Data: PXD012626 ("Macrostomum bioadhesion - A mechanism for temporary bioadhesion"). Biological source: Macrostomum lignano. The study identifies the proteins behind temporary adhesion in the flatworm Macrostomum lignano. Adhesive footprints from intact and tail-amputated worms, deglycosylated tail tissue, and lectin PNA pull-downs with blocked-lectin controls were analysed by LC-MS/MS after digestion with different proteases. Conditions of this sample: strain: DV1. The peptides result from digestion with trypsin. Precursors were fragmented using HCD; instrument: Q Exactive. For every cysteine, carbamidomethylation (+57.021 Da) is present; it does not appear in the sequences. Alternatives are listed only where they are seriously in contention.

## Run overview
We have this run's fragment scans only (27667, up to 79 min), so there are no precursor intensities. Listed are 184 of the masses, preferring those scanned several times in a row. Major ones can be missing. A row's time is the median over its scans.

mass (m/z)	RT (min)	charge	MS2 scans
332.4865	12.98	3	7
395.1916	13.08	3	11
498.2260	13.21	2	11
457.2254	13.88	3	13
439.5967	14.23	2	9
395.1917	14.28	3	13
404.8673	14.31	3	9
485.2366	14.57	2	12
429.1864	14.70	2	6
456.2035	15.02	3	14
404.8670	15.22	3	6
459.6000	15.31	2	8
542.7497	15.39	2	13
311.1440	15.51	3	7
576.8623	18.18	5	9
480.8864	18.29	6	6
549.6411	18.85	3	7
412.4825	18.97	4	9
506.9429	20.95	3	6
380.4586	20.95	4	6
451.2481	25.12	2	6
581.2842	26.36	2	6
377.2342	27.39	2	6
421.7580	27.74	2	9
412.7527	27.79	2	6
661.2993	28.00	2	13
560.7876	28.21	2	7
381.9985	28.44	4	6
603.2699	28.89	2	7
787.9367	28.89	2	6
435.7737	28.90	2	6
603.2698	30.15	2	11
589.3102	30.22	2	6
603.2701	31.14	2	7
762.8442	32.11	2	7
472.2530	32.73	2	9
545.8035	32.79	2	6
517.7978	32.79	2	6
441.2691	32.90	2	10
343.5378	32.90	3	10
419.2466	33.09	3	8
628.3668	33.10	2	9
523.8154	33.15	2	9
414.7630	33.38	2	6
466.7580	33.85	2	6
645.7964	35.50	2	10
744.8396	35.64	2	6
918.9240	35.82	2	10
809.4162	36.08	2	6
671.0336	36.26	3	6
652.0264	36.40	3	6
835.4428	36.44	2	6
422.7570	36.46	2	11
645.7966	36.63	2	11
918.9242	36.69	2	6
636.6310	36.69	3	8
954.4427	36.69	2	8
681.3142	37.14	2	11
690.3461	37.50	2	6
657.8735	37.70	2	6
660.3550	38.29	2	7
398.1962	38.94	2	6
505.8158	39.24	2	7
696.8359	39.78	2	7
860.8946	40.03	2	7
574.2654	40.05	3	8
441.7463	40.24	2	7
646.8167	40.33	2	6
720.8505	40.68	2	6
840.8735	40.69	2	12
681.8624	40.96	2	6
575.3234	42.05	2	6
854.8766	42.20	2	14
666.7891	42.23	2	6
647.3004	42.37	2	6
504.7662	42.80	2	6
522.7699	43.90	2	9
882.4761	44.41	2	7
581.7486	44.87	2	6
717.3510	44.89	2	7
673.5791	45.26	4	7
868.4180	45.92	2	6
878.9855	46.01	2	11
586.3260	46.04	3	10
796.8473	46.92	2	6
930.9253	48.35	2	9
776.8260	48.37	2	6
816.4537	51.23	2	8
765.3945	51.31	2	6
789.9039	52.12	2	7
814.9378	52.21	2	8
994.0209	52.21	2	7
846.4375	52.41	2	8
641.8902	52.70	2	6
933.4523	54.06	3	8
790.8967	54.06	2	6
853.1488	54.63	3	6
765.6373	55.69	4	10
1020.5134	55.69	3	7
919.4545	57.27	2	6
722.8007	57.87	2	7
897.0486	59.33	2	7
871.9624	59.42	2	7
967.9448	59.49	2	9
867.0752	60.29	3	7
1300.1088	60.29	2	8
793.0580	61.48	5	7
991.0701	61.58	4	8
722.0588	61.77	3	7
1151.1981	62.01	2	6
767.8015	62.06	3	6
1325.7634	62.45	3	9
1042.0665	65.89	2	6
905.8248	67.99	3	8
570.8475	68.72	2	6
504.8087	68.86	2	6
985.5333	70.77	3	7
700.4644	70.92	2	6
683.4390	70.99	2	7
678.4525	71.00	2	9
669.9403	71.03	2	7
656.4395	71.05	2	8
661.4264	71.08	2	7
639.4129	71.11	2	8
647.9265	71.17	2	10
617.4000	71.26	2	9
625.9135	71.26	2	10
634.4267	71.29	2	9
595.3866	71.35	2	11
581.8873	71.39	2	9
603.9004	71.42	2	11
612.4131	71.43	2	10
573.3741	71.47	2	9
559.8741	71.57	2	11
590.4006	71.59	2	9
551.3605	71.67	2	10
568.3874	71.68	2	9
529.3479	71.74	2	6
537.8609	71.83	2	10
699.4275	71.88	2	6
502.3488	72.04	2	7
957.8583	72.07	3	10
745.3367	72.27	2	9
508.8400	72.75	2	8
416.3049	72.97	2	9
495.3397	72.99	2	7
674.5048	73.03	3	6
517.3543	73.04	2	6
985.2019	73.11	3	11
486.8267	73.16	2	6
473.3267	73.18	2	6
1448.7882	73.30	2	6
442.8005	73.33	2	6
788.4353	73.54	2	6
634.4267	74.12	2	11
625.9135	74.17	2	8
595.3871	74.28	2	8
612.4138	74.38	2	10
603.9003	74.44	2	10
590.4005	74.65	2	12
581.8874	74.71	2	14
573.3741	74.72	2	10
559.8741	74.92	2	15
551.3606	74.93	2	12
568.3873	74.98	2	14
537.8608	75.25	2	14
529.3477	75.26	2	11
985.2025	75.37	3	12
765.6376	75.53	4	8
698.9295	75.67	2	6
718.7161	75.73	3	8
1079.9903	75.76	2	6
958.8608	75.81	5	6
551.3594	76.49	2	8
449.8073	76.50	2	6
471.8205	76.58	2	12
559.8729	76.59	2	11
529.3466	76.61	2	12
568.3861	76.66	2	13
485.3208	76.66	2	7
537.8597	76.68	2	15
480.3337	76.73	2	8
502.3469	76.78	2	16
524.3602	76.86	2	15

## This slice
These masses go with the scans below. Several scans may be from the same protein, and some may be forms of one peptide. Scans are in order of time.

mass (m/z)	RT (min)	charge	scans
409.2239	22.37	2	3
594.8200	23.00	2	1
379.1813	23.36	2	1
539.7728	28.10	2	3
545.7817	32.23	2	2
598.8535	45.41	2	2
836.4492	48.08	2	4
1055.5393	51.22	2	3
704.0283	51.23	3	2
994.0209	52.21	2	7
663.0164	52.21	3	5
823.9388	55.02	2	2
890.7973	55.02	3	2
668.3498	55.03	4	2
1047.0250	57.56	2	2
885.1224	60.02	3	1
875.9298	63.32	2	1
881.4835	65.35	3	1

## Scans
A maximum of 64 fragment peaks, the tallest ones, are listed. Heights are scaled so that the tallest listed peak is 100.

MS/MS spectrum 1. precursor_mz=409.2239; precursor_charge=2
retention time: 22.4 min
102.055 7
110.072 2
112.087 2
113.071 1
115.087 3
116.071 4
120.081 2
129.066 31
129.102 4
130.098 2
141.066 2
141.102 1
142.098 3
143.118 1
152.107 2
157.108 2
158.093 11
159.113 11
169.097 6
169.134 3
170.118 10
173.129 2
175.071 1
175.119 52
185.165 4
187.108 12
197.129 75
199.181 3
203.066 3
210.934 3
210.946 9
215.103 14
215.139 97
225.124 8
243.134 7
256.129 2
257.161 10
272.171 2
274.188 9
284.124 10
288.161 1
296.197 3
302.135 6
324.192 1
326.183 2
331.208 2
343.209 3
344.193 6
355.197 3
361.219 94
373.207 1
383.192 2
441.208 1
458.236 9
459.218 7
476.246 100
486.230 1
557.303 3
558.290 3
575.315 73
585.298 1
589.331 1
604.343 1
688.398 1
Peak labels: 175.12 is y1, 274.19 is y2, 361.22 is y3, 476.25 is y4, 575.32 is y5, 288.16 is y5++, 688.40 is y6, 243.13 is b2, 157.11 is y1-H2O, 158.09 is y1-NH3, 257.16 is y2-NH3, 343.21 is y3-H2O, 344.19 is y3-NH3, 458.24 is y4-H2O, 459.22 is y4-NH3, 557.30 is y5-H2O, 558.29 is y5-NH3, 225.12 is b2-H2O, 324.19 is b3-H2O, 102.06 is a1, 215.14 is a2, 159.11 is int. SV-CO, 169.10 is int. SV-H2O, 175.07 is int. DS-CO, 187.11 is int. SV, 203.07 is int. DS, 215.10 is int. VD, 284.12 is int. VDS-H2O, 302.14 is int. VDS, 112.09 is imm(R-NH3)
Proposed sequence: EIVDSVR
Estimated confidence: 0.99
Protein: VWFD domain-containing protein (A0A1I8JE62)

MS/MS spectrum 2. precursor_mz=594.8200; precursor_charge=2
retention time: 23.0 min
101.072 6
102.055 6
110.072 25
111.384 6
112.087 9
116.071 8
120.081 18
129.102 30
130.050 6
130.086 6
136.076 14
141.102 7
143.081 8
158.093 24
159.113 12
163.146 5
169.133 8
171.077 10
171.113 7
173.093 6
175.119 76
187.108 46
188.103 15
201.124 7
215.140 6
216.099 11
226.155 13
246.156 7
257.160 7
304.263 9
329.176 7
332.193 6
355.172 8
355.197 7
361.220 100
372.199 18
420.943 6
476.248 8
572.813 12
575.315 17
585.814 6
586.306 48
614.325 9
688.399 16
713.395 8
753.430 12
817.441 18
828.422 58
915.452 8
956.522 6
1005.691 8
Relative to scan 1, the neutral mass is about 371.19 Da heavier. Recurring here: that scan's y1, y3, y4, y5 and y6. Moved by the same mass: scan 1's b2 to 614.33 (b5 here).
Peak labels: 175.12 is y1, 361.22 is y3, 476.25 is y4, 575.32 is y5, 688.40 is y6, 817.44 is y7, 216.10 is b2, 372.20 is b3, 614.33 is b5, 713.40 is b6, 828.42 is b7, 915.45 is b8, 158.09 is y1-NH3, 257.16 is y2-NH3, 956.52 is y8-NH3, 355.17 is b3-NH3, 188.10 is a2, 585.81 is precursor-H2O++, 586.31 is precursor-NH3++, 159.11 is int. SV-CO, 187.11 is int. SV, 102.06 is imm(E), 112.09 is imm(R-NH3)
Proposed sequence: NTREIVDSVR
Estimated confidence: 0.99
Protein: VWFD domain-containing protein (A0A1I8JE62)

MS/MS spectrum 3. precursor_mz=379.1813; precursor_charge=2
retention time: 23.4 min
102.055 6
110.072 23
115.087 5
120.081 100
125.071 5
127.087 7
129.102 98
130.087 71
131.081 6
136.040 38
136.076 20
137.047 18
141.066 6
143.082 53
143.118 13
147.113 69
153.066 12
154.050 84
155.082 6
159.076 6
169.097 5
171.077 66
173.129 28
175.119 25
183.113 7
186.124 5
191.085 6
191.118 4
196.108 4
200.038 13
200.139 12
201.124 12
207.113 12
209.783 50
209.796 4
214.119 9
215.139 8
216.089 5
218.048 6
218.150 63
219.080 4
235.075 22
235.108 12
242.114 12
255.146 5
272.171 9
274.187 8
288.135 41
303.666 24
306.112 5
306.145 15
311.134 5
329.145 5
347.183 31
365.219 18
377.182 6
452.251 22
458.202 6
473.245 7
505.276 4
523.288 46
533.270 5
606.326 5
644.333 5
Peak labels: 147.11 is y1, 218.15 is y2, 365.22 is y3, 452.25 is y4, 523.29 is y5, 235.08 is b2, 306.11 is b3, 129.10 is y1-H2O, 130.09 is y1-NH3, 200.14 is y2-H2O, 201.12 is y2-NH3, 505.28 is y5-H2O, 606.33 is y6-CH4SO, 171.08 is b2-CH4SO, 242.11 is b3-CH4SO, 329.15 is b4-CH4SO, 347.18 is precursor-CH4SO++, 288.14 is int. ASF-H2O, 306.15 is int. ASF, 377.18 is int. ASFA, 120.08 is imm(F)
Proposed sequence: SM(+15.99)ASFAK
Estimated confidence: 0.99
Protein: VWFD domain-containing protein (A0A1I8JE62)

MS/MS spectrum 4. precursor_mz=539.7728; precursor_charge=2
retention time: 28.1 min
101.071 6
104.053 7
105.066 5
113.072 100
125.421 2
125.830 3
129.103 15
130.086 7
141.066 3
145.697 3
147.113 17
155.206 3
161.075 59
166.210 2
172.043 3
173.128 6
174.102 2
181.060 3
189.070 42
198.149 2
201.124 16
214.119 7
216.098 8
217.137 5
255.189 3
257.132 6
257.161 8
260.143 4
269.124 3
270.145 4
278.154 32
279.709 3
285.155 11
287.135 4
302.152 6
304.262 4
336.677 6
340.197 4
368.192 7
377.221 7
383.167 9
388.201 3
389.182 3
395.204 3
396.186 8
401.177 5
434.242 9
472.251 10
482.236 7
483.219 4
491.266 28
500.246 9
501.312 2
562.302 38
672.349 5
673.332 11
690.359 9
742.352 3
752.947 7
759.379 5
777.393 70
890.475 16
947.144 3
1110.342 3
Peak labels: 147.11 is y1, 278.15 is y2, 377.22 is y3, 434.24 is y4, 491.27 is y5, 562.30 is y6, 690.36 is y7, 777.39 is y8, 890.48 is y9, 189.07 is b2, 302.15 is b3, 389.18 is b4, 129.10 is y1-H2O, 130.09 is y1-NH3, 260.14 is y2-H2O, 673.33 is y7-NH3, 759.38 is y8-H2O, 161.08 is a2, 173.13 is int. IS-CO, 201.12 is int. IS, 214.12 is int. GGV, 216.10 is int. SQ, 269.12 is int. SQA-H2O, 285.16 is int. AGGV, 287.14 is int. SQA, 101.07 is imm(Q), 104.05 is imm(M)
Proposed sequence: GMISQAGGVMK
Estimated confidence: 0.99
Protein: VWFD domain-containing protein (A0A1I8JE62)

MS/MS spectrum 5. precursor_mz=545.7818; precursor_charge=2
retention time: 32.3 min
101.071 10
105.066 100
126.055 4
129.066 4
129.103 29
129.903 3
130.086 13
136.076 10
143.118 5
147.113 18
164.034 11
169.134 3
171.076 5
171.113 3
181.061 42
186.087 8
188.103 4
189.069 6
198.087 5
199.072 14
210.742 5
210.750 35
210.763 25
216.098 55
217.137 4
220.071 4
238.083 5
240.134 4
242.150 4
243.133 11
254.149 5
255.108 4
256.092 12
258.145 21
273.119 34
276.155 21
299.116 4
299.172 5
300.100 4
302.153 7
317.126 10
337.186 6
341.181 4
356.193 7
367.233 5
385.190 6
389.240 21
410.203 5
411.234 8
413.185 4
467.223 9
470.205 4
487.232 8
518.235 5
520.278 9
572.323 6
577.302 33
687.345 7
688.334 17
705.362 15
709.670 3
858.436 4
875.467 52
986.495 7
Peak labels: 147.11 is y1, 276.16 is y2, 389.24 is y3, 520.28 is y4, 577.30 is y5, 705.36 is y6, 875.47 is y8, 216.10 is b2, 273.12 is b3, 129.10 is y1-H2O, 130.09 is y1-NH3, 258.15 is y2-H2O, 687.35 is y6-H2O, 688.33 is y6-NH3, 858.44 is y8-NH3, 986.50 is y9-NH3, 198.09 is b2-H2O, 199.07 is b2-NH3, 255.11 is b3-H2O, 256.09 is b3-NH3, 188.10 is a2, 143.12 is int. GL-CO, 171.11 is int. GL, 186.09 is int. QG, 189.07 is int. GM, 242.15 is int. LQ, 243.13 is int. LE, 299.17 is int. QGL, 302.15 is int. GML, 317.13 is int. QGM, 356.19 is int. GLQG, 101.07 is imm(Q)
Proposed sequence: SQGLQGMLEK
Estimated confidence: 0.99
Protein: VWFD domain-containing protein (A0A1I8JE62)

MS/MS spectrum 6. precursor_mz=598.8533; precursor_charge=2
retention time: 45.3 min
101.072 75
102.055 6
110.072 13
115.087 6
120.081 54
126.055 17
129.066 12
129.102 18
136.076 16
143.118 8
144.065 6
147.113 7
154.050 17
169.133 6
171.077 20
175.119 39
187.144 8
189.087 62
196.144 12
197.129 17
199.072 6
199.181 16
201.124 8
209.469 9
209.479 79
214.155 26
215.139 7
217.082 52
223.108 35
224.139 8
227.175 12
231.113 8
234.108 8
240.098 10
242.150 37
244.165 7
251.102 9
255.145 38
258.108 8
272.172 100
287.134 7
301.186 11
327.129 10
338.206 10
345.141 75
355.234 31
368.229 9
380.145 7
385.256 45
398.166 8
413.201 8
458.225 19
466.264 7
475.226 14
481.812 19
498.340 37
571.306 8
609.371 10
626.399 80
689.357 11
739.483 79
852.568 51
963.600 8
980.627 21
Peak labels: 175.12 is y1, 272.17 is y2, 385.26 is y3, 498.34 is y4, 626.40 is y5, 739.48 is y6, 852.57 is y7, 980.63 is y8, 217.08 is b2, 345.14 is b3, 458.23 is b4, 571.31 is b5, 255.15 is y2-NH3, 368.23 is y3-NH3, 609.37 is y5-NH3, 963.60 is y8-NH3, 199.07 is b2-H2O, 327.13 is b3-H2O, 189.09 is a2, 199.18 is int. LL-CO, 214.16 is int. QL-CO, 227.18 is int. LL, 240.10 is int. EQ-H2O, 242.15 is int. QL, 258.11 is int. EQ, 355.23 is int. QLL, 101.07 is imm(Q), 102.06 is imm(E)
Proposed sequence: SEQLLQILPR
Estimated confidence: 0.99
Protein: VWFD domain-containing protein (A0A1I8JE62)

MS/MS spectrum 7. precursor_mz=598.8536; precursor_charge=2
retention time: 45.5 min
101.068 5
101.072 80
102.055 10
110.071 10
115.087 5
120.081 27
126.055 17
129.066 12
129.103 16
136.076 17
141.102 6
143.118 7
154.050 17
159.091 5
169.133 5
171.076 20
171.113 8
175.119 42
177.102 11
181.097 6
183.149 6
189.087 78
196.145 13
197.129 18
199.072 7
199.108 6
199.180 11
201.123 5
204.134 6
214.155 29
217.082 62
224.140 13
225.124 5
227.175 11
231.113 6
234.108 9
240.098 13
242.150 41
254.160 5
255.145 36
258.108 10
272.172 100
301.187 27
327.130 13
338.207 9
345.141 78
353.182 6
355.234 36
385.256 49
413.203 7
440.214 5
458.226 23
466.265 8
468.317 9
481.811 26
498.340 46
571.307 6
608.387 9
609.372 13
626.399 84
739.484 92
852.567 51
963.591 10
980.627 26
Same precursor as scan 6 and at about the same time. The peaks in common include scan 6's y1, y2, y3, y4, y5, y6, y7 and y8.
Peak labels: 175.12 is y1, 272.17 is y2, 385.26 is y3, 498.34 is y4, 626.40 is y5, 739.48 is y6, 852.57 is y7, 980.63 is y8, 217.08 is b2, 345.14 is b3, 458.23 is b4, 571.31 is b5, 254.16 is y2-H2O, 255.15 is y2-NH3, 609.37 is y5-NH3, 963.59 is y8-NH3, 199.07 is b2-H2O, 327.13 is b3-H2O, 440.21 is b4-H2O, 189.09 is a2, 199.18 is int. LL-CO, 214.16 is int. QL-CO, 227.18 is int. LL, 240.10 is int. EQ-H2O, 242.15 is int. QL, 258.11 is int. EQ, 355.23 is int. QLL, 468.32 is int. LLQI, 101.07 is imm(Q), 102.06 is imm(E)
Proposed sequence: SEQLLQILPR
Estimated confidence: 0.99
Protein: VWFD domain-containing protein (A0A1I8JE62)

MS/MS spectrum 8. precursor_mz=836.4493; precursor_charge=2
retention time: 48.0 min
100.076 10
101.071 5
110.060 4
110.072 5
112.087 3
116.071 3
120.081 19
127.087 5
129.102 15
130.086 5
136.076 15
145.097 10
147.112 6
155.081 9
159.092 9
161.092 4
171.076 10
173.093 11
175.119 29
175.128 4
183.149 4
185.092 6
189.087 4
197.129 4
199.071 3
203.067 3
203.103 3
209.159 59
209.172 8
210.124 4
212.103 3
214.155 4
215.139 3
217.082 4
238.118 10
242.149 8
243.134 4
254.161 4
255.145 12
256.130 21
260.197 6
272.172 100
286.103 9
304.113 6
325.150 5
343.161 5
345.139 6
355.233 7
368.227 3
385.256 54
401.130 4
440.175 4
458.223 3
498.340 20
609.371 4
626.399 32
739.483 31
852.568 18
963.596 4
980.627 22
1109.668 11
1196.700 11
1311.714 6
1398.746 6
Compared with scan 7, the neutral mass is about 475.19 Da heavier. The peaks in common include scan 7's y1, y2, y3, y4, y5, y6, y7 and y8.
Peak labels: 175.12 is y1, 272.17 is y2, 385.26 is y3, 498.34 is y4, 626.40 is y5, 739.48 is y6, 852.57 is y7, 980.63 is y8, 1109.67 is y9, 1196.70 is y10, 173.09 is b2, 254.16 is y2-H2O, 255.15 is y2-NH3, 368.23 is y3-NH3, 609.37 is y5-NH3, 963.60 is y8-NH3, 155.08 is b2-H2O, 256.13 is b3-H2O, 343.16 is b4-H2O, 145.10 is a2, 161.09 is int. TS-CO, 171.08 is int. TS-H2O, 185.09 is int. TT-H2O, 189.09 is int. TS, 199.07 is int. SE-H2O, 203.07 is int. SD, 203.10 is int. TT, 214.16 is int. QL-CO, 217.08 is int. SE, 242.15 is int. QL, 286.10 is int. TSD-H2O, 304.11 is int. TSD, 345.14 is int. SEQ, 355.23 is int. QLL, 458.22 is int. SEQL, 101.07 is imm(Q), 112.09 is imm(R-NH3)
Proposed sequence: ATTSDSEQLLQILPR
Estimated confidence: 0.99
Protein: VWFD domain-containing protein (A0A1I8JE62)

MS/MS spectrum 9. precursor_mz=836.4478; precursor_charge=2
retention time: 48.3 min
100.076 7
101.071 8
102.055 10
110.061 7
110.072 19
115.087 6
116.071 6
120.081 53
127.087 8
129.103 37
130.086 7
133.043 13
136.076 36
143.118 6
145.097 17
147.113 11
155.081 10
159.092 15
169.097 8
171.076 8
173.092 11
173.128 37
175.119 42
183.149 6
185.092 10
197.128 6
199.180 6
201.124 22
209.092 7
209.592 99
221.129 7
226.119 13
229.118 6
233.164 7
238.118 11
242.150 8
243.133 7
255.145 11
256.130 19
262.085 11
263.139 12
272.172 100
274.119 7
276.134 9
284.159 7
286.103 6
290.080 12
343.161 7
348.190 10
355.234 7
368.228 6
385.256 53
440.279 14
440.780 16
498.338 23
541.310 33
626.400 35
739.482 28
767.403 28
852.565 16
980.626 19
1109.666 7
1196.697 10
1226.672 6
Same precursor as scan 8 and at about the same time. Recurring here: that scan's y3, y4, y5, y6, y7, y8, y9 and y10.
Peak labels: 175.12 is y1, 272.17 is y2, 385.26 is y3, 498.34 is y4, 626.40 is y5, 739.48 is y6, 852.57 is y7, 980.63 is y8, 1109.67 is y9, 1196.70 is y10, 173.09 is b2, 255.15 is y2-NH3, 368.23 is y3-NH3, 155.08 is b2-H2O, 256.13 is b3-H2O, 343.16 is b4-H2O, 145.10 is a2, 355.23 is int. QLL, 101.07 is imm(Q), 102.06 is imm(E)
Proposed sequence: ATTSDSEQLLQILPR
Estimated confidence: 0.99
Protein: VWFD domain-containing protein (A0A1I8JE62)

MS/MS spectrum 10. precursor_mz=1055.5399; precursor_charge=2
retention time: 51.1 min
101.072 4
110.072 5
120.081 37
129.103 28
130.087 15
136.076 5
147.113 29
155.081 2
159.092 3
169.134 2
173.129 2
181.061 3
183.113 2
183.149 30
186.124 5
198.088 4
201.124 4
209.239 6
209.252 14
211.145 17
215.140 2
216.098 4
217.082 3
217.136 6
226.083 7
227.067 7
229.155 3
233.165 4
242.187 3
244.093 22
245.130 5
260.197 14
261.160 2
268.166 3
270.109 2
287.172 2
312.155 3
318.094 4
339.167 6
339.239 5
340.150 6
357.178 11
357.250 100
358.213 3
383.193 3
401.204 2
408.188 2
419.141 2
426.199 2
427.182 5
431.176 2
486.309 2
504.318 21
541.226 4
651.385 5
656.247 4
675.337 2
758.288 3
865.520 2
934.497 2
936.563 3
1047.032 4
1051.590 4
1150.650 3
Peak labels: 147.11 is y1, 260.20 is y2, 357.25 is y3, 504.32 is y4, 651.39 is y5, 865.52 is y7, 936.56 is y8, 1051.59 is y9, 1150.65 is y10, 244.09 is b2, 357.18 is b3, 129.10 is y1-H2O, 130.09 is y1-NH3, 242.19 is y2-H2O, 339.24 is y3-H2O, 486.31 is y4-H2O, 226.08 is b2-H2O, 227.07 is b2-NH3, 339.17 is b3-H2O, 340.15 is b3-NH3, 426.20 is b4-H2O, 427.18 is b4-NH3, 541.23 is b5-H2O, 656.25 is b6-H2O, 758.29 is b7-NH3, 101.07 is a1, 216.10 is a2, 1047.03 is precursor-NH3++, 173.13 is int. LS-CO, 183.11 is int. LS-H2O, 183.15 is int. PL-CO, 186.12 is int. GK, 201.12 is int. LS, 211.15 is int. PL, 215.14 is int. TL, 217.08 is int. DT, 217.14 is int. FP-CO, 233.17 is int. LF-CO, 245.13 is int. FP, 261.16 is int. LF, 287.17 is int. TGK, 318.09 is int. SDD, 358.21 is int. FPL, 401.20 is int. DATL, 419.14 is int. SDDT, 431.18 is int. DLSD, 120.08 is imm(F)
Proposed sequence: QDLSDDTGKVDATLFFPLK
Estimated confidence: 0.99
Protein: VWFD domain-containing protein (A0A1I8JE62)

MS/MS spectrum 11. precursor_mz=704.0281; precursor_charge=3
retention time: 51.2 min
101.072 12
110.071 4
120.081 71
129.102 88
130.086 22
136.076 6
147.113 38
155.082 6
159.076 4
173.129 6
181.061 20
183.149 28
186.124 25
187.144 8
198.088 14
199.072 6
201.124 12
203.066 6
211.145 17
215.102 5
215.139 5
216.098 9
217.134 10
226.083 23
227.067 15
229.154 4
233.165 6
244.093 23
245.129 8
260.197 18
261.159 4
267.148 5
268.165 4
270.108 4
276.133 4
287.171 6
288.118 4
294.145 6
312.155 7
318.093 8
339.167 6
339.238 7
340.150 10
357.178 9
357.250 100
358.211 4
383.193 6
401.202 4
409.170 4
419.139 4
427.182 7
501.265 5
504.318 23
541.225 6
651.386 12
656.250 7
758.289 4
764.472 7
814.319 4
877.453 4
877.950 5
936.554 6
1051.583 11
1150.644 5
Same neutral mass as scan 10, in a different charge state and at about the same time. Shared peaks include scan 10's y1, y2, y3, y4, y5, y8, y9 and y10.
Peak labels: 147.11 is y1, 260.20 is y2, 357.25 is y3, 504.32 is y4, 651.39 is y5, 764.47 is y6, 936.55 is y8, 1051.58 is y9, 1150.64 is y10, 877.45 is y16++, 244.09 is b2, 357.18 is b3, 129.10 is y1-H2O, 130.09 is y1-NH3, 339.24 is y3-H2O, 226.08 is b2-H2O, 227.07 is b2-NH3, 339.17 is b3-H2O, 340.15 is b3-NH3, 427.18 is b4-NH3, 541.23 is b5-H2O, 656.25 is b6-H2O, 758.29 is b7-NH3, 814.32 is b8-H2O, 101.07 is a1, 216.10 is a2, 159.08 is int. TG, 173.13 is int. LS-CO, 183.15 is int. PL-CO, 186.12 is int. GK, 187.14 is int. TL-CO, 201.12 is int. LS, 203.07 is int. SD, 211.15 is int. PL, 215.10 is int. VD, 215.14 is int. TL, 217.13 is int. FP-CO, 233.17 is int. LF-CO, 245.13 is int. FP, 261.16 is int. LF, 270.11 is int. DAT-H2O, 287.17 is int. TGK, 288.12 is int. DAT, 318.09 is int. SDD, 358.21 is int. FPL, 401.20 is int. DATL, 419.14 is int. SDDT, 120.08 is imm(F), 877.95 is y16++ iso1
Proposed sequence: QDLSDDTGKVDATLFFPLK
Estimated confidence: 0.99
Protein: VWFD domain-containing protein (A0A1I8JE62)

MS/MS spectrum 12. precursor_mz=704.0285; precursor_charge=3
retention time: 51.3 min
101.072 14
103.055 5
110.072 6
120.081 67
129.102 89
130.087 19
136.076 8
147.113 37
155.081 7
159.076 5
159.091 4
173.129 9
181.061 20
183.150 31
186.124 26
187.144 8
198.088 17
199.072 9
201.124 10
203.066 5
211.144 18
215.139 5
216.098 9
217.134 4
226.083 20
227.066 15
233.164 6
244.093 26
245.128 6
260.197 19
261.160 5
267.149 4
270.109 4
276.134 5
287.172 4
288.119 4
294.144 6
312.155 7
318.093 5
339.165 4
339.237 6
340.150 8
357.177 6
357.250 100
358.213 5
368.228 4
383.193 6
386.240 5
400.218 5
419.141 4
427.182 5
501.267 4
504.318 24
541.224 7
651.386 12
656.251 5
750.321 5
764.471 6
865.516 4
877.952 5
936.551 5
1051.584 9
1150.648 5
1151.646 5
Same precursor as scan 11 and at about the same time. The peaks in common include scan 11's y2, y3, y4, y5, y6, y8, y9 and y10.
Peak labels: 147.11 is y1, 260.20 is y2, 357.25 is y3, 504.32 is y4, 651.39 is y5, 764.47 is y6, 865.52 is y7, 936.55 is y8, 1051.58 is y9, 1150.65 is y10, 244.09 is b2, 357.18 is b3, 129.10 is y1-H2O, 130.09 is y1-NH3, 339.24 is y3-H2O, 226.08 is b2-H2O, 227.07 is b2-NH3, 339.17 is b3-H2O, 340.15 is b3-NH3, 427.18 is b4-NH3, 541.22 is b5-H2O, 656.25 is b6-H2O, 101.07 is a1, 216.10 is a2, 159.08 is int. TG, 173.13 is int. LS-CO, 183.15 is int. PL-CO, 186.12 is int. GK, 187.14 is int. TL-CO, 201.12 is int. LS, 203.07 is int. SD, 211.14 is int. PL, 215.14 is int. TL, 217.13 is int. FP-CO, 233.16 is int. LF-CO, 245.13 is int. FP, 261.16 is int. LF, 270.11 is int. DAT-H2O, 287.17 is int. TGK, 288.12 is int. DAT, 318.09 is int. SDD, 358.21 is int. FPL, 386.24 is int. TGKV, 400.22 is int. GKVD, 419.14 is int. SDDT, 120.08 is imm(F), 1151.65 is y10 iso1
Proposed sequence: QDLSDDTGKVDATLFFPLK
Estimated confidence: 0.99
Protein: VWFD domain-containing protein (A0A1I8JE62)

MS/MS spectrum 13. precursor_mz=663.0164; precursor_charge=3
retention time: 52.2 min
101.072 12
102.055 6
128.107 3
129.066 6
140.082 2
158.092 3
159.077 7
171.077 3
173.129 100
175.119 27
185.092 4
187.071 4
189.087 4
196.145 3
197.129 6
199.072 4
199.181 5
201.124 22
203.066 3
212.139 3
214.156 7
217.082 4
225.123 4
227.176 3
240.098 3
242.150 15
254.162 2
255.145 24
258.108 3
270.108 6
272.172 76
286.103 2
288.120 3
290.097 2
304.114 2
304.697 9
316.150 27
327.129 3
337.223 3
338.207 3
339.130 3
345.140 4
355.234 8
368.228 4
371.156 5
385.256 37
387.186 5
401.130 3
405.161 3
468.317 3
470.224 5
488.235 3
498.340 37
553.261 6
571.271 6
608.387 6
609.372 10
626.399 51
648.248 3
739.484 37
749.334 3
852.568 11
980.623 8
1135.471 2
Compared with scan 8, this peptide measures about 315.14 Da heavier. The peaks in common include that scan's y1, y2, y3, y4, y5, y6, y7 and y8. Shifted by that mass: that scan's b2 to 488.24 (b5 here).
Peak labels: 175.12 is y1, 272.17 is y2, 385.26 is y3, 498.34 is y4, 626.40 is y5, 739.48 is y6, 852.57 is y7, 980.62 is y8, 201.12 is b2, 316.15 is b3, 387.19 is b4, 488.24 is b5, 1135.47 is b11, 158.09 is y1-NH3, 254.16 is y2-H2O, 255.15 is y2-NH3, 368.23 is y3-NH3, 609.37 is y5-NH3, 470.22 is b5-H2O, 571.27 is b6-H2O, 173.13 is a2, 159.08 is int. DA-CO, 171.08 is int. TS-H2O, 187.07 is int. DA, 189.09 is int. TS, 199.07 is int. SE-H2O, 199.18 is int. LL-CO, 203.07 is int. SD, 214.16 is int. QL-CO, 217.08 is int. SE, 227.18 is int. LL, 240.10 is int. EQ-H2O, 242.15 is int. QL, 258.11 is int. EQ, 270.11 is int. DAT-H2O, 286.10 is int. TSD-H2O, 288.12 is int. DAT, 290.10 is int. SDS, 304.11 is int. TSD, 327.13 is int. SEQ-H2O, 345.14 is int. SEQ, 355.23 is int. QLL, 405.16 is int. TTSD, 468.32 is int. LLQI, 101.07 is imm(Q), 102.06 is imm(E)
Proposed sequence: SLDATTSDSEQLLQILPR
Estimated confidence: 0.99
Protein: VWFD domain-containing protein (A0A1I8JE62)

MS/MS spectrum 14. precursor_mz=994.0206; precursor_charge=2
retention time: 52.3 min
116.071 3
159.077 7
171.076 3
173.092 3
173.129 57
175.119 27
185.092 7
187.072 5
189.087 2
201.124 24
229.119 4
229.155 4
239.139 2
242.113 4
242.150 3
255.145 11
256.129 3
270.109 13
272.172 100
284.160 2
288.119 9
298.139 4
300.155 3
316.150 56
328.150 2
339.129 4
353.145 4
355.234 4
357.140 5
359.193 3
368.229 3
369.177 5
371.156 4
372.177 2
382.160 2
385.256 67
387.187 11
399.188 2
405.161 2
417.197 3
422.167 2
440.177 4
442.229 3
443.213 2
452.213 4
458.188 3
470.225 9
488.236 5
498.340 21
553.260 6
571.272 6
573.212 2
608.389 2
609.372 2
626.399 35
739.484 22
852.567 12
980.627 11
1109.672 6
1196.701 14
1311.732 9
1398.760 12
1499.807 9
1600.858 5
The same neutral mass as scan 13, at another charge and at about the same time. Shared peaks include that scan's y1, y2, y3, y4, y5, y6, y7 and y8.
Peak labels: 175.12 is y1, 272.17 is y2, 385.26 is y3, 498.34 is y4, 626.40 is y5, 739.48 is y6, 852.57 is y7, 980.63 is y8, 1109.67 is y9, 1196.70 is y10, 1311.73 is y11, 1398.76 is y12, 1499.81 is y13, 1600.86 is y14, 201.12 is b2, 316.15 is b3, 387.19 is b4, 488.24 is b5, 255.15 is y2-NH3, 368.23 is y3-NH3, 609.37 is y5-NH3, 298.14 is b3-H2O, 369.18 is b4-H2O, 470.23 is b5-H2O, 571.27 is b6-H2O, 173.13 is a2, 359.19 is a4, 159.08 is int. DA-CO, 171.08 is int. TS-H2O, 173.09 is int. AT, 187.07 is int. DA, 189.09 is int. TS, 229.12 is int. LD, 242.15 is int. QL, 270.11 is int. DAT-H2O, 288.12 is int. DAT, 300.16 is int. LDA, 355.23 is int. QLL, 405.16 is int. TTSD
Proposed sequence: SLDATTSDSEQLLQILPR
Estimated confidence: 0.99
Protein: VWFD domain-containing protein (A0A1I8JE62)

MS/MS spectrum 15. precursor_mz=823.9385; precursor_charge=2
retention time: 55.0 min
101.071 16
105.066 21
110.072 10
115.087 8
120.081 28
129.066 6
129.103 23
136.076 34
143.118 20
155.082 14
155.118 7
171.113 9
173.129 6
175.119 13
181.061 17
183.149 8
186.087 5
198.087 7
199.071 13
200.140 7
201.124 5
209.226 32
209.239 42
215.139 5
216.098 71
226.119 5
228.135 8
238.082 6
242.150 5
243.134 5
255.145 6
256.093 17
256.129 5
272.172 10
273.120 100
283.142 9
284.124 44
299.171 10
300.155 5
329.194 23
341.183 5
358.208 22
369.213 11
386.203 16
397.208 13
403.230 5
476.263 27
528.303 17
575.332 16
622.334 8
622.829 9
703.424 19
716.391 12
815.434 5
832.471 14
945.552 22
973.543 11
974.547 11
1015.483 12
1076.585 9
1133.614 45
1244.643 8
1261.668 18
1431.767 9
Compared with scan 5, this peptide measures about 556.31 Da heavier. Recurring here: that scan's b2 and b3. Moved by the same mass: that scan's y1 to 703.42 (y6 here), y2 to 832.47 (y7 here), y3 to 945.55 (y8 here), y4 to 1076.59 (y9 here), y5 to 1133.61 (y10 here).
Peak labels: 175.12 is y1, 272.17 is y2, 329.19 is y3, 476.26 is y4, 575.33 is y5, 703.42 is y6, 832.47 is y7, 945.55 is y8, 1076.59 is y9, 1133.61 is y10, 1261.67 is y11, 1431.77 is y13, 716.39 is y13++, 216.10 is b2, 273.12 is b3, 386.20 is b4, 255.15 is y2-NH3, 1244.64 is y11-NH3, 622.33 is y11-H2O++, 622.83 is y11-NH3++, 198.09 is b2-H2O, 199.07 is b2-NH3, 256.09 is b3-NH3, 358.21 is a4, 815.43 is precursor-NH3++, 143.12 is int. GL-CO, 155.08 is int. GP, 171.11 is int. GL, 186.09 is int. QG, 215.14 is int. LE-CO, 242.15 is int. LQ, 243.13 is int. LE, 299.17 is int. QGL, 101.07 is imm(Q), 120.08 is imm(F)
Proposed sequence: SQGLQGMLEKVFGPR
Estimated confidence: 0.99
Protein: VWFD domain-containing protein (A0A1I8JE62)

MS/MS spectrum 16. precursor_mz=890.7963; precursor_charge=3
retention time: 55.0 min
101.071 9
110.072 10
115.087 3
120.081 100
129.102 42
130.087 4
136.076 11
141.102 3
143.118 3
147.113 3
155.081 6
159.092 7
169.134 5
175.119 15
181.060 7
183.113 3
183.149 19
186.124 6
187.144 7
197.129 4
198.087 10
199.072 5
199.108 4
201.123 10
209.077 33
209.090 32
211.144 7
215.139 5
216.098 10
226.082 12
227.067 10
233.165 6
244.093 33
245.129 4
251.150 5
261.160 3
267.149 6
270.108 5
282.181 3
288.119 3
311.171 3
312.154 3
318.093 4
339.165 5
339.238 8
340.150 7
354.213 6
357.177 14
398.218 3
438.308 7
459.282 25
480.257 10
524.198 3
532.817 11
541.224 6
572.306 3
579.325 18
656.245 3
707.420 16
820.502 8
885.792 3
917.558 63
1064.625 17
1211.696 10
Against scan 10, the neutral mass is about 560.30 Da heavier. The peaks in common include scan 10's b2 and b3. Moved by the same mass: scan 10's y1 to 707.42 (y6 here), y2 to 820.50 (y7 here), y3 to 917.56 (y8 here), y4 to 1064.63 (y9 here), y5 to 1211.70 (y10 here).
Peak labels: 175.12 is y1, 480.26 is y4, 579.33 is y5, 707.42 is y6, 354.21 is y6++, 820.50 is y7, 917.56 is y8, 459.28 is y8++, 1064.63 is y9, 532.82 is y9++, 1211.70 is y10, 244.09 is b2, 357.18 is b3, 226.08 is b2-H2O, 227.07 is b2-NH3, 339.17 is b3-H2O, 340.15 is b3-NH3, 541.22 is b5-H2O, 101.07 is a1, 216.10 is a2, 183.11 is int. LS-H2O, 183.15 is int. PL-CO, 186.12 is int. GK, 187.14 is int. TL-CO, 197.13 is int. TL-H2O, 201.12 is int. LS, 211.14 is int. PL, 215.14 is int. TL, 233.17 is int. LF-CO, 245.13 is int. FP, 261.16 is int. LF, 270.11 is int. DAT-H2O, 288.12 is int. DAT, 318.09 is int. SDD, 339.24 is int. PLK, 438.31 is int. PLKV, 120.08 is imm(F)
Proposed sequence: QDLSDDTGKVDATLFFPLKVTGFR
Estimated confidence: 0.90
Protein: VWFD domain-containing protein (A0A1I8JE62)

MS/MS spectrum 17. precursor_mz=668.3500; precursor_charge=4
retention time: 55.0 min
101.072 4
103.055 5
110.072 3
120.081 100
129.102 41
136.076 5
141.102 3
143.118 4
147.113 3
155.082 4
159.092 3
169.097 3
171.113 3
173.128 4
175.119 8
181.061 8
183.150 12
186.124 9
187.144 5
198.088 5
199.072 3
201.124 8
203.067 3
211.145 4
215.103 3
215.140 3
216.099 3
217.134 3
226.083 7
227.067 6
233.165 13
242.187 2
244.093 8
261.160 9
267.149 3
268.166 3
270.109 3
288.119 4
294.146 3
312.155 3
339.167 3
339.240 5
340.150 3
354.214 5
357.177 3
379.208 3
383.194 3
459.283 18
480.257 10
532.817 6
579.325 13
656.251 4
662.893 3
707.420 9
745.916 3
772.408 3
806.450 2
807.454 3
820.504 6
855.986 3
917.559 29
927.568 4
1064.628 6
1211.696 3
The same neutral mass as scan 16, at another charge and at about the same time. The peaks in common include scan 16's y6, y6++, y7, y8, y8++, y9, y9++ and y10.
Peak labels: 175.12 is y1, 379.21 is y3, 480.26 is y4, 579.33 is y5, 707.42 is y6, 354.21 is y6++, 820.50 is y7, 917.56 is y8, 459.28 is y8++, 1064.63 is y9, 532.82 is y9++, 1211.70 is y10, 662.89 is y11++, 806.45 is y14++, 855.99 is y15++, 244.09 is b2, 357.18 is b3, 226.08 is b2-H2O, 227.07 is b2-NH3, 339.17 is b3-H2O, 340.15 is b3-NH3, 656.25 is b6-H2O, 101.07 is a1, 216.10 is a2, 173.13 is int. LS-CO, 183.15 is int. PL-CO, 186.12 is int. GK, 187.14 is int. TL-CO, 201.12 is int. LS, 203.07 is int. SD, 211.15 is int. PL, 215.10 is int. VD, 215.14 is int. TL, 233.17 is int. LF-CO, 242.19 is int. LK, 261.16 is int. LF, 270.11 is int. DAT-H2O, 288.12 is int. DAT, 339.24 is int. PLK, 120.08 is imm(F)
Proposed sequence: QDLSDDTGKVDATLFFPLKVTGFR
Estimated confidence: 0.99
Protein: VWFD domain-containing protein (A0A1I8JE62)

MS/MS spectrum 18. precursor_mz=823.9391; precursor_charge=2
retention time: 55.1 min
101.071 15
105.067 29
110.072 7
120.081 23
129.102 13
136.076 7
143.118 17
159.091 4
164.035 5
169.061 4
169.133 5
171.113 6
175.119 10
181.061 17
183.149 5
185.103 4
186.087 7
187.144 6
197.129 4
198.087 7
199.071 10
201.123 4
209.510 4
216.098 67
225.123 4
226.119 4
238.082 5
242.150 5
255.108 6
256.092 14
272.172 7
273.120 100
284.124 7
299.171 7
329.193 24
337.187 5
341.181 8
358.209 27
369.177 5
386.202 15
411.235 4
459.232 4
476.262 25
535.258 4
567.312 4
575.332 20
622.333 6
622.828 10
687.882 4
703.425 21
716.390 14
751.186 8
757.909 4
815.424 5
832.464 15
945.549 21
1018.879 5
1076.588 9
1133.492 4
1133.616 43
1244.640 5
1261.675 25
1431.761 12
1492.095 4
The same precursor as scan 15 and at about the same time. The peaks in common include that scan's y6, y7, y8, y9, y10, y11, y13 and y13++.
Peak labels: 175.12 is y1, 272.17 is y2, 329.19 is y3, 476.26 is y4, 575.33 is y5, 703.43 is y6, 832.46 is y7, 945.55 is y8, 1076.59 is y9, 1133.62 is y10, 567.31 is y10++, 1261.68 is y11, 687.88 is y12++, 1431.76 is y13, 716.39 is y13++, 216.10 is b2, 273.12 is b3, 386.20 is b4, 459.23 is y4-NH3, 1244.64 is y11-NH3, 622.33 is y11-H2O++, 622.83 is y11-NH3++, 198.09 is b2-H2O, 199.07 is b2-NH3, 255.11 is b3-H2O, 256.09 is b3-NH3, 369.18 is b4-NH3, 358.21 is a4, 143.12 is int. GL-CO, 171.11 is int. GL, 186.09 is int. QG, 242.15 is int. LQ, 299.17 is int. QGL, 101.07 is imm(Q), 120.08 is imm(F)
Proposed sequence: SQGLQGMLEKVFGPR
Estimated confidence: 0.99
Protein: VWFD domain-containing protein (A0A1I8JE62)

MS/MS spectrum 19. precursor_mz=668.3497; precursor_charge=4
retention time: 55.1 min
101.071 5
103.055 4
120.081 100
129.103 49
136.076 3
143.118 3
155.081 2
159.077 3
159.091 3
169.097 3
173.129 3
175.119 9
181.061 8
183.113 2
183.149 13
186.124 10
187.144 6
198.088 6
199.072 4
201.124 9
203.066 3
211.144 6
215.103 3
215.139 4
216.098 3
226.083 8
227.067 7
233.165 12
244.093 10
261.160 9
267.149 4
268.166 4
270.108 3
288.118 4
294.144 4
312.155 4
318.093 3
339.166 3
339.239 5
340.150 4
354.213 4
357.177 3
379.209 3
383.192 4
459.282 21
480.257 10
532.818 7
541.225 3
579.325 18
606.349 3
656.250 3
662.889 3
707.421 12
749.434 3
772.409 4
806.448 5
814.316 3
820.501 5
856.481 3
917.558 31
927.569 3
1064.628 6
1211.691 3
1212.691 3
Same precursor as scan 17 and at about the same time. Recurring here: that scan's y7, y8, y8++, y9, y9++, y10, y11++ and y14++.
Peak labels: 175.12 is y1, 379.21 is y3, 480.26 is y4, 579.33 is y5, 707.42 is y6, 354.21 is y6++, 820.50 is y7, 917.56 is y8, 459.28 is y8++, 1064.63 is y9, 532.82 is y9++, 1211.69 is y10, 606.35 is y10++, 662.89 is y11++, 806.45 is y14++, 244.09 is b2, 357.18 is b3, 226.08 is b2-H2O, 227.07 is b2-NH3, 339.17 is b3-H2O, 340.15 is b3-NH3, 541.23 is b5-H2O, 656.25 is b6-H2O, 814.32 is b8-H2O, 101.07 is a1, 216.10 is a2, 159.08 is int. TG, 173.13 is int. LS-CO, 183.11 is int. LS-H2O, 183.15 is int. PL-CO, 186.12 is int. GK, 187.14 is int. TL-CO, 201.12 is int. LS, 203.07 is int. SD, 211.14 is int. PL, 215.10 is int. VD, 215.14 is int. TL, 233.17 is int. LF-CO, 261.16 is int. LF, 270.11 is int. DAT-H2O, 288.12 is int. DAT, 318.09 is int. SDD, 339.24 is int. PLK, 120.08 is imm(F), 1212.69 is y10 iso1
Proposed sequence: QDLSDDTGKVDATLFFPLKVTGFR
Estimated confidence: 0.99
Protein: VWFD domain-containing protein (A0A1I8JE62)

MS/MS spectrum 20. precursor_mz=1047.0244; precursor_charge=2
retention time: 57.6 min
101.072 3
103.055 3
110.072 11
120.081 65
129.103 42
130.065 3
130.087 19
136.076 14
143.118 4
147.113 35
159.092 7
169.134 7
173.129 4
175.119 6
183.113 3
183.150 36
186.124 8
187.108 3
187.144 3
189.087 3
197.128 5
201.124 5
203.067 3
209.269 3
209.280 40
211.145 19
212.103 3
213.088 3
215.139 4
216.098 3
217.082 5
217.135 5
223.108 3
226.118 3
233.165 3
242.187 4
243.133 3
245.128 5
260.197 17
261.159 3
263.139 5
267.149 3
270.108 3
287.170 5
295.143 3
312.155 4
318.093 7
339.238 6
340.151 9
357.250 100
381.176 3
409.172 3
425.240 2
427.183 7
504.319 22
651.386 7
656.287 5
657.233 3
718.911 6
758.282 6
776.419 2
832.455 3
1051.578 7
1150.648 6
Relative to scan 11, this peptide measures about 17.03 Da lighter. Shared peaks include scan 11's y1, y2, y3, y4, y5, y9 and y10. Shifted by that mass: that scan's b3 to 340.15.
Peak labels: 147.11 is y1, 260.20 is y2, 357.25 is y3, 504.32 is y4, 651.39 is y5, 1051.58 is y9, 1150.65 is y10, 718.91 is y13++, 776.42 is y14++, 340.15 is b3, 427.18 is b4, 657.23 is b6, 758.28 is b7, 129.10 is y1-H2O, 130.09 is y1-NH3, 242.19 is y2-H2O, 339.24 is y3-H2O, 409.17 is b4-H2O, 656.29 is b13-H2O++, 312.16 is a3, 173.13 is int. LS-CO, 183.11 is int. LS-H2O, 183.15 is int. PL-CO, 186.12 is int. GK, 187.14 is int. TL-CO, 189.09 is int. DT-CO, 197.13 is int. TL-H2O, 201.12 is int. LS, 203.07 is int. SD, 211.15 is int. PL, 215.14 is int. TL, 217.08 is int. DT, 217.14 is int. FP-CO, 233.17 is int. LF-CO, 245.13 is int. FP, 261.16 is int. LF, 267.15 is int. FF-CO, 287.17 is int. TGK, 295.14 is int. FF, 318.09 is int. SDD, 101.07 is imm(Q), 120.08 is imm(F)
Proposed sequence: (-17.03)-QDLSDDTGKVDATLFFPLK
Estimated confidence: 0.99
Protein: VWFD domain-containing protein (A0A1I8JE62)

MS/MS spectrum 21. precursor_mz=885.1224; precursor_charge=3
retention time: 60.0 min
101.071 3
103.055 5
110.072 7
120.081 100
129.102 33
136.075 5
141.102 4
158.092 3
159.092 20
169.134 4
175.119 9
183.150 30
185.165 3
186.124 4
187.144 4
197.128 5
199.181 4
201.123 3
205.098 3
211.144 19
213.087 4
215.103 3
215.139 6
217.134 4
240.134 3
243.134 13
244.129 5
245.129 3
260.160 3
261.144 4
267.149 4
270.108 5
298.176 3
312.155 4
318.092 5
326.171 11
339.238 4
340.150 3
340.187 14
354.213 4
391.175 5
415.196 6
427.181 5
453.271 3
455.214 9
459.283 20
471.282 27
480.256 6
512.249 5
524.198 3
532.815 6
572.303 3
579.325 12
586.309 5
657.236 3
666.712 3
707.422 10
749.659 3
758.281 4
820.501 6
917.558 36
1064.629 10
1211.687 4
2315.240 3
Against scan 16, this peptide measures about 17.02 Da lighter. Shared peaks include that scan's y6, y6++, y7, y8, y8++, y9, y9++ and y10. Moved by the same mass: that scan's b3 to 340.15.
Peak labels: 175.12 is y1, 480.26 is y4, 579.33 is y5, 707.42 is y6, 354.21 is y6++, 820.50 is y7, 917.56 is y8, 459.28 is y8++, 1064.63 is y9, 532.82 is y9++, 1211.69 is y10, 340.15 is b3, 427.18 is b4, 657.24 is b6, 758.28 is b7, 158.09 is y1-NH3, 524.20 is b5-H2O, 312.16 is a3, 183.15 is int. PL-CO, 186.12 is int. GK, 187.14 is int. TL-CO, 197.13 is int. TL-H2O, 201.12 is int. LS, 205.10 is int. GF, 211.14 is int. PL, 215.10 is int. VD, 215.14 is int. TL, 217.13 is int. FP-CO, 245.13 is int. FP, 318.09 is int. SDD, 339.24 is int. PLK, 101.07 is imm(Q), 120.08 is imm(F)
Proposed sequence: (-17.03)-QDLSDDTGKVDATLFFPLKVTGFR
Estimated confidence: 0.99
Protein: VWFD domain-containing protein (A0A1I8JE62)

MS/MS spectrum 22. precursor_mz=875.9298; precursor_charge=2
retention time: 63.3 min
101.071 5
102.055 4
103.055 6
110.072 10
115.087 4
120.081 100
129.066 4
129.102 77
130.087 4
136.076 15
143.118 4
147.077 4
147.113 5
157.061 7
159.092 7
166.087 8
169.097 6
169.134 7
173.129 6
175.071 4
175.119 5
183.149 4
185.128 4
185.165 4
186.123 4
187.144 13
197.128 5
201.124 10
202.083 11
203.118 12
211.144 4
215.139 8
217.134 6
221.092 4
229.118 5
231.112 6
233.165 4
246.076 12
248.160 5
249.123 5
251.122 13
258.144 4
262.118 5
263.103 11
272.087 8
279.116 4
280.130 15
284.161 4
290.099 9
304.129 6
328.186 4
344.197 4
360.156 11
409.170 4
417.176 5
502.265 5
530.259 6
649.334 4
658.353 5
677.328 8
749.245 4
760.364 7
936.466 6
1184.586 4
Peak labels: 166.09 is y1, 280.13 is y2, 279.12 is b2, 936.47 is b8, 1184.59 is b10, 649.33 is b11++, 262.12 is y2-H2O, 263.10 is y2-NH3, 251.12 is a2, 360.16 is int. PFD, 417.18 is int. PFDG, 530.26 is int. PFDGL, 677.33 is int. PFDGLF, 120.08 is imm(F)
Proposed sequence: FMKPFDGLFTISSNF
Estimated confidence: 0.80
Protein: VWFD domain-containing protein (A0A1I8JE62), if the peptide is right

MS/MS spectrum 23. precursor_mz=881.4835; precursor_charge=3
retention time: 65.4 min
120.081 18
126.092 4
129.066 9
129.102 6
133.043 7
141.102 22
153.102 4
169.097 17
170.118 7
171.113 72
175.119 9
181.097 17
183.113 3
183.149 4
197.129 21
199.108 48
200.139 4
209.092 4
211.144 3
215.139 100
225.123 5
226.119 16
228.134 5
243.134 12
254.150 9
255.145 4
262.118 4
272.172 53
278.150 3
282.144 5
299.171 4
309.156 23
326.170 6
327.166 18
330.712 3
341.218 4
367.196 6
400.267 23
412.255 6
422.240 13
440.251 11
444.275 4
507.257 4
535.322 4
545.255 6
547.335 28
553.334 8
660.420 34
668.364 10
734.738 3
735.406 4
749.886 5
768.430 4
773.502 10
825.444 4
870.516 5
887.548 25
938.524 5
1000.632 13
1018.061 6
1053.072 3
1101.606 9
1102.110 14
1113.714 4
Peak labels: 175.12 is y1, 272.17 is y2, 400.27 is y3, 547.34 is y4, 660.42 is y5, 330.71 is y5++, 773.50 is y6, 887.55 is y7, 444.28 is y7++, 1000.63 is y8, 1113.71 is y9, 825.44 is y13++, 938.52 is y15++, 1053.07 is y18++, 1101.61 is y19++, 243.13 is b2, 255.15 is y2-NH3, 870.52 is y7-NH3, 225.12 is b2-H2O, 215.14 is a2, 129.07 is int. AG, 141.10 is int. PA-CO, 169.10 is int. PA, 171.11 is int. PT-CO, 181.10 is int. PT-H2O, 183.15 is int. IP-CO, 199.11 is int. PT, 200.14 is int. LN-CO, 211.14 is int. IP, 226.12 is int. PAG, 228.13 is int. LN, 262.12 is int. FN, 327.17 is int. TPAG, 341.22 is int. LLN, 367.20 is int. PTPA, 440.25 is int. PAGTI, 553.33 is int. PAGTIL, 120.08 is imm(F), 133.04 is imm(C(cam)), 1102.11 is y19++ iso1
Proposed sequence: EIPTPAGTILDFNCLLNIIFKPR
Estimated confidence: 0.99
Protein: VWFD domain-containing protein (A0A1I8JE62)

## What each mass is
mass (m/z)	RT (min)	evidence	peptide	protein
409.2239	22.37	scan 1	EIVDSVR	VWFD domain-containing protein (A0A1I8JE62)
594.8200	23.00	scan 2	NTREIVDSVR	VWFD domain-containing protein (A0A1I8JE62)
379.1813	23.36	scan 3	SM(+15.99)ASFAK	VWFD domain-containing protein (A0A1I8JE62)
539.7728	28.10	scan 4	GMISQAGGVMK	VWFD domain-containing protein (A0A1I8JE62)
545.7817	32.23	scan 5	SQGLQGMLEK	VWFD domain-containing protein (A0A1I8JE62)
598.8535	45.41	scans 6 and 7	SEQLLQILPR	VWFD domain-containing protein (A0A1I8JE62)
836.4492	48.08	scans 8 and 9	ATTSDSEQLLQILPR	VWFD domain-containing protein (A0A1I8JE62)
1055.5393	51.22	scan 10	QDLSDDTGKVDATLFFPLK	VWFD domain-containing protein (A0A1I8JE62)
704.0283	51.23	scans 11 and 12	QDLSDDTGKVDATLFFPLK	VWFD domain-containing protein (A0A1I8JE62)
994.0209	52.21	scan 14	SLDATTSDSEQLLQILPR	VWFD domain-containing protein (A0A1I8JE62)
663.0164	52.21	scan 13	SLDATTSDSEQLLQILPR	VWFD domain-containing protein (A0A1I8JE62)
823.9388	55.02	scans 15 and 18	SQGLQGMLEKVFGPR	VWFD domain-containing protein (A0A1I8JE62)
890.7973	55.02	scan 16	QDLSDDTGKVDATLFFPLKVTGFR	VWFD domain-containing protein (A0A1I8JE62)
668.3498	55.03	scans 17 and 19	QDLSDDTGKVDATLFFPLKVTGFR	VWFD domain-containing protein (A0A1I8JE62)
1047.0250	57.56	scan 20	(-17.03)-QDLSDDTGKVDATLFFPLK	VWFD domain-containing protein (A0A1I8JE62)
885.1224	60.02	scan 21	(-17.03)-QDLSDDTGKVDATLFFPLKVTGFR	VWFD domain-containing protein (A0A1I8JE62)
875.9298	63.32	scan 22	FMKPFDGLFTISSNF (uncertain)	VWFD domain-containing protein (A0A1I8JE62), if the peptide is right
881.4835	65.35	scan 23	EIPTPAGTILDFNCLLNIIFKPR	VWFD domain-containing protein (A0A1I8JE62)

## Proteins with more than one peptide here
- Scans 1, 2, 3, 4, 5, 6, 7, 8, 9, 10, 11, 12, 13, 14, 15, 16, 17, 18, 19, 20, 21 and 23: 12 peptides of VWFD domain-containing protein (A0A1I8JE62). These scans cover residues 806-831, 839-856, 880-889, 899-905, 921-943 and 948-971 of its 2081 residues. Scan 22 may belong here too.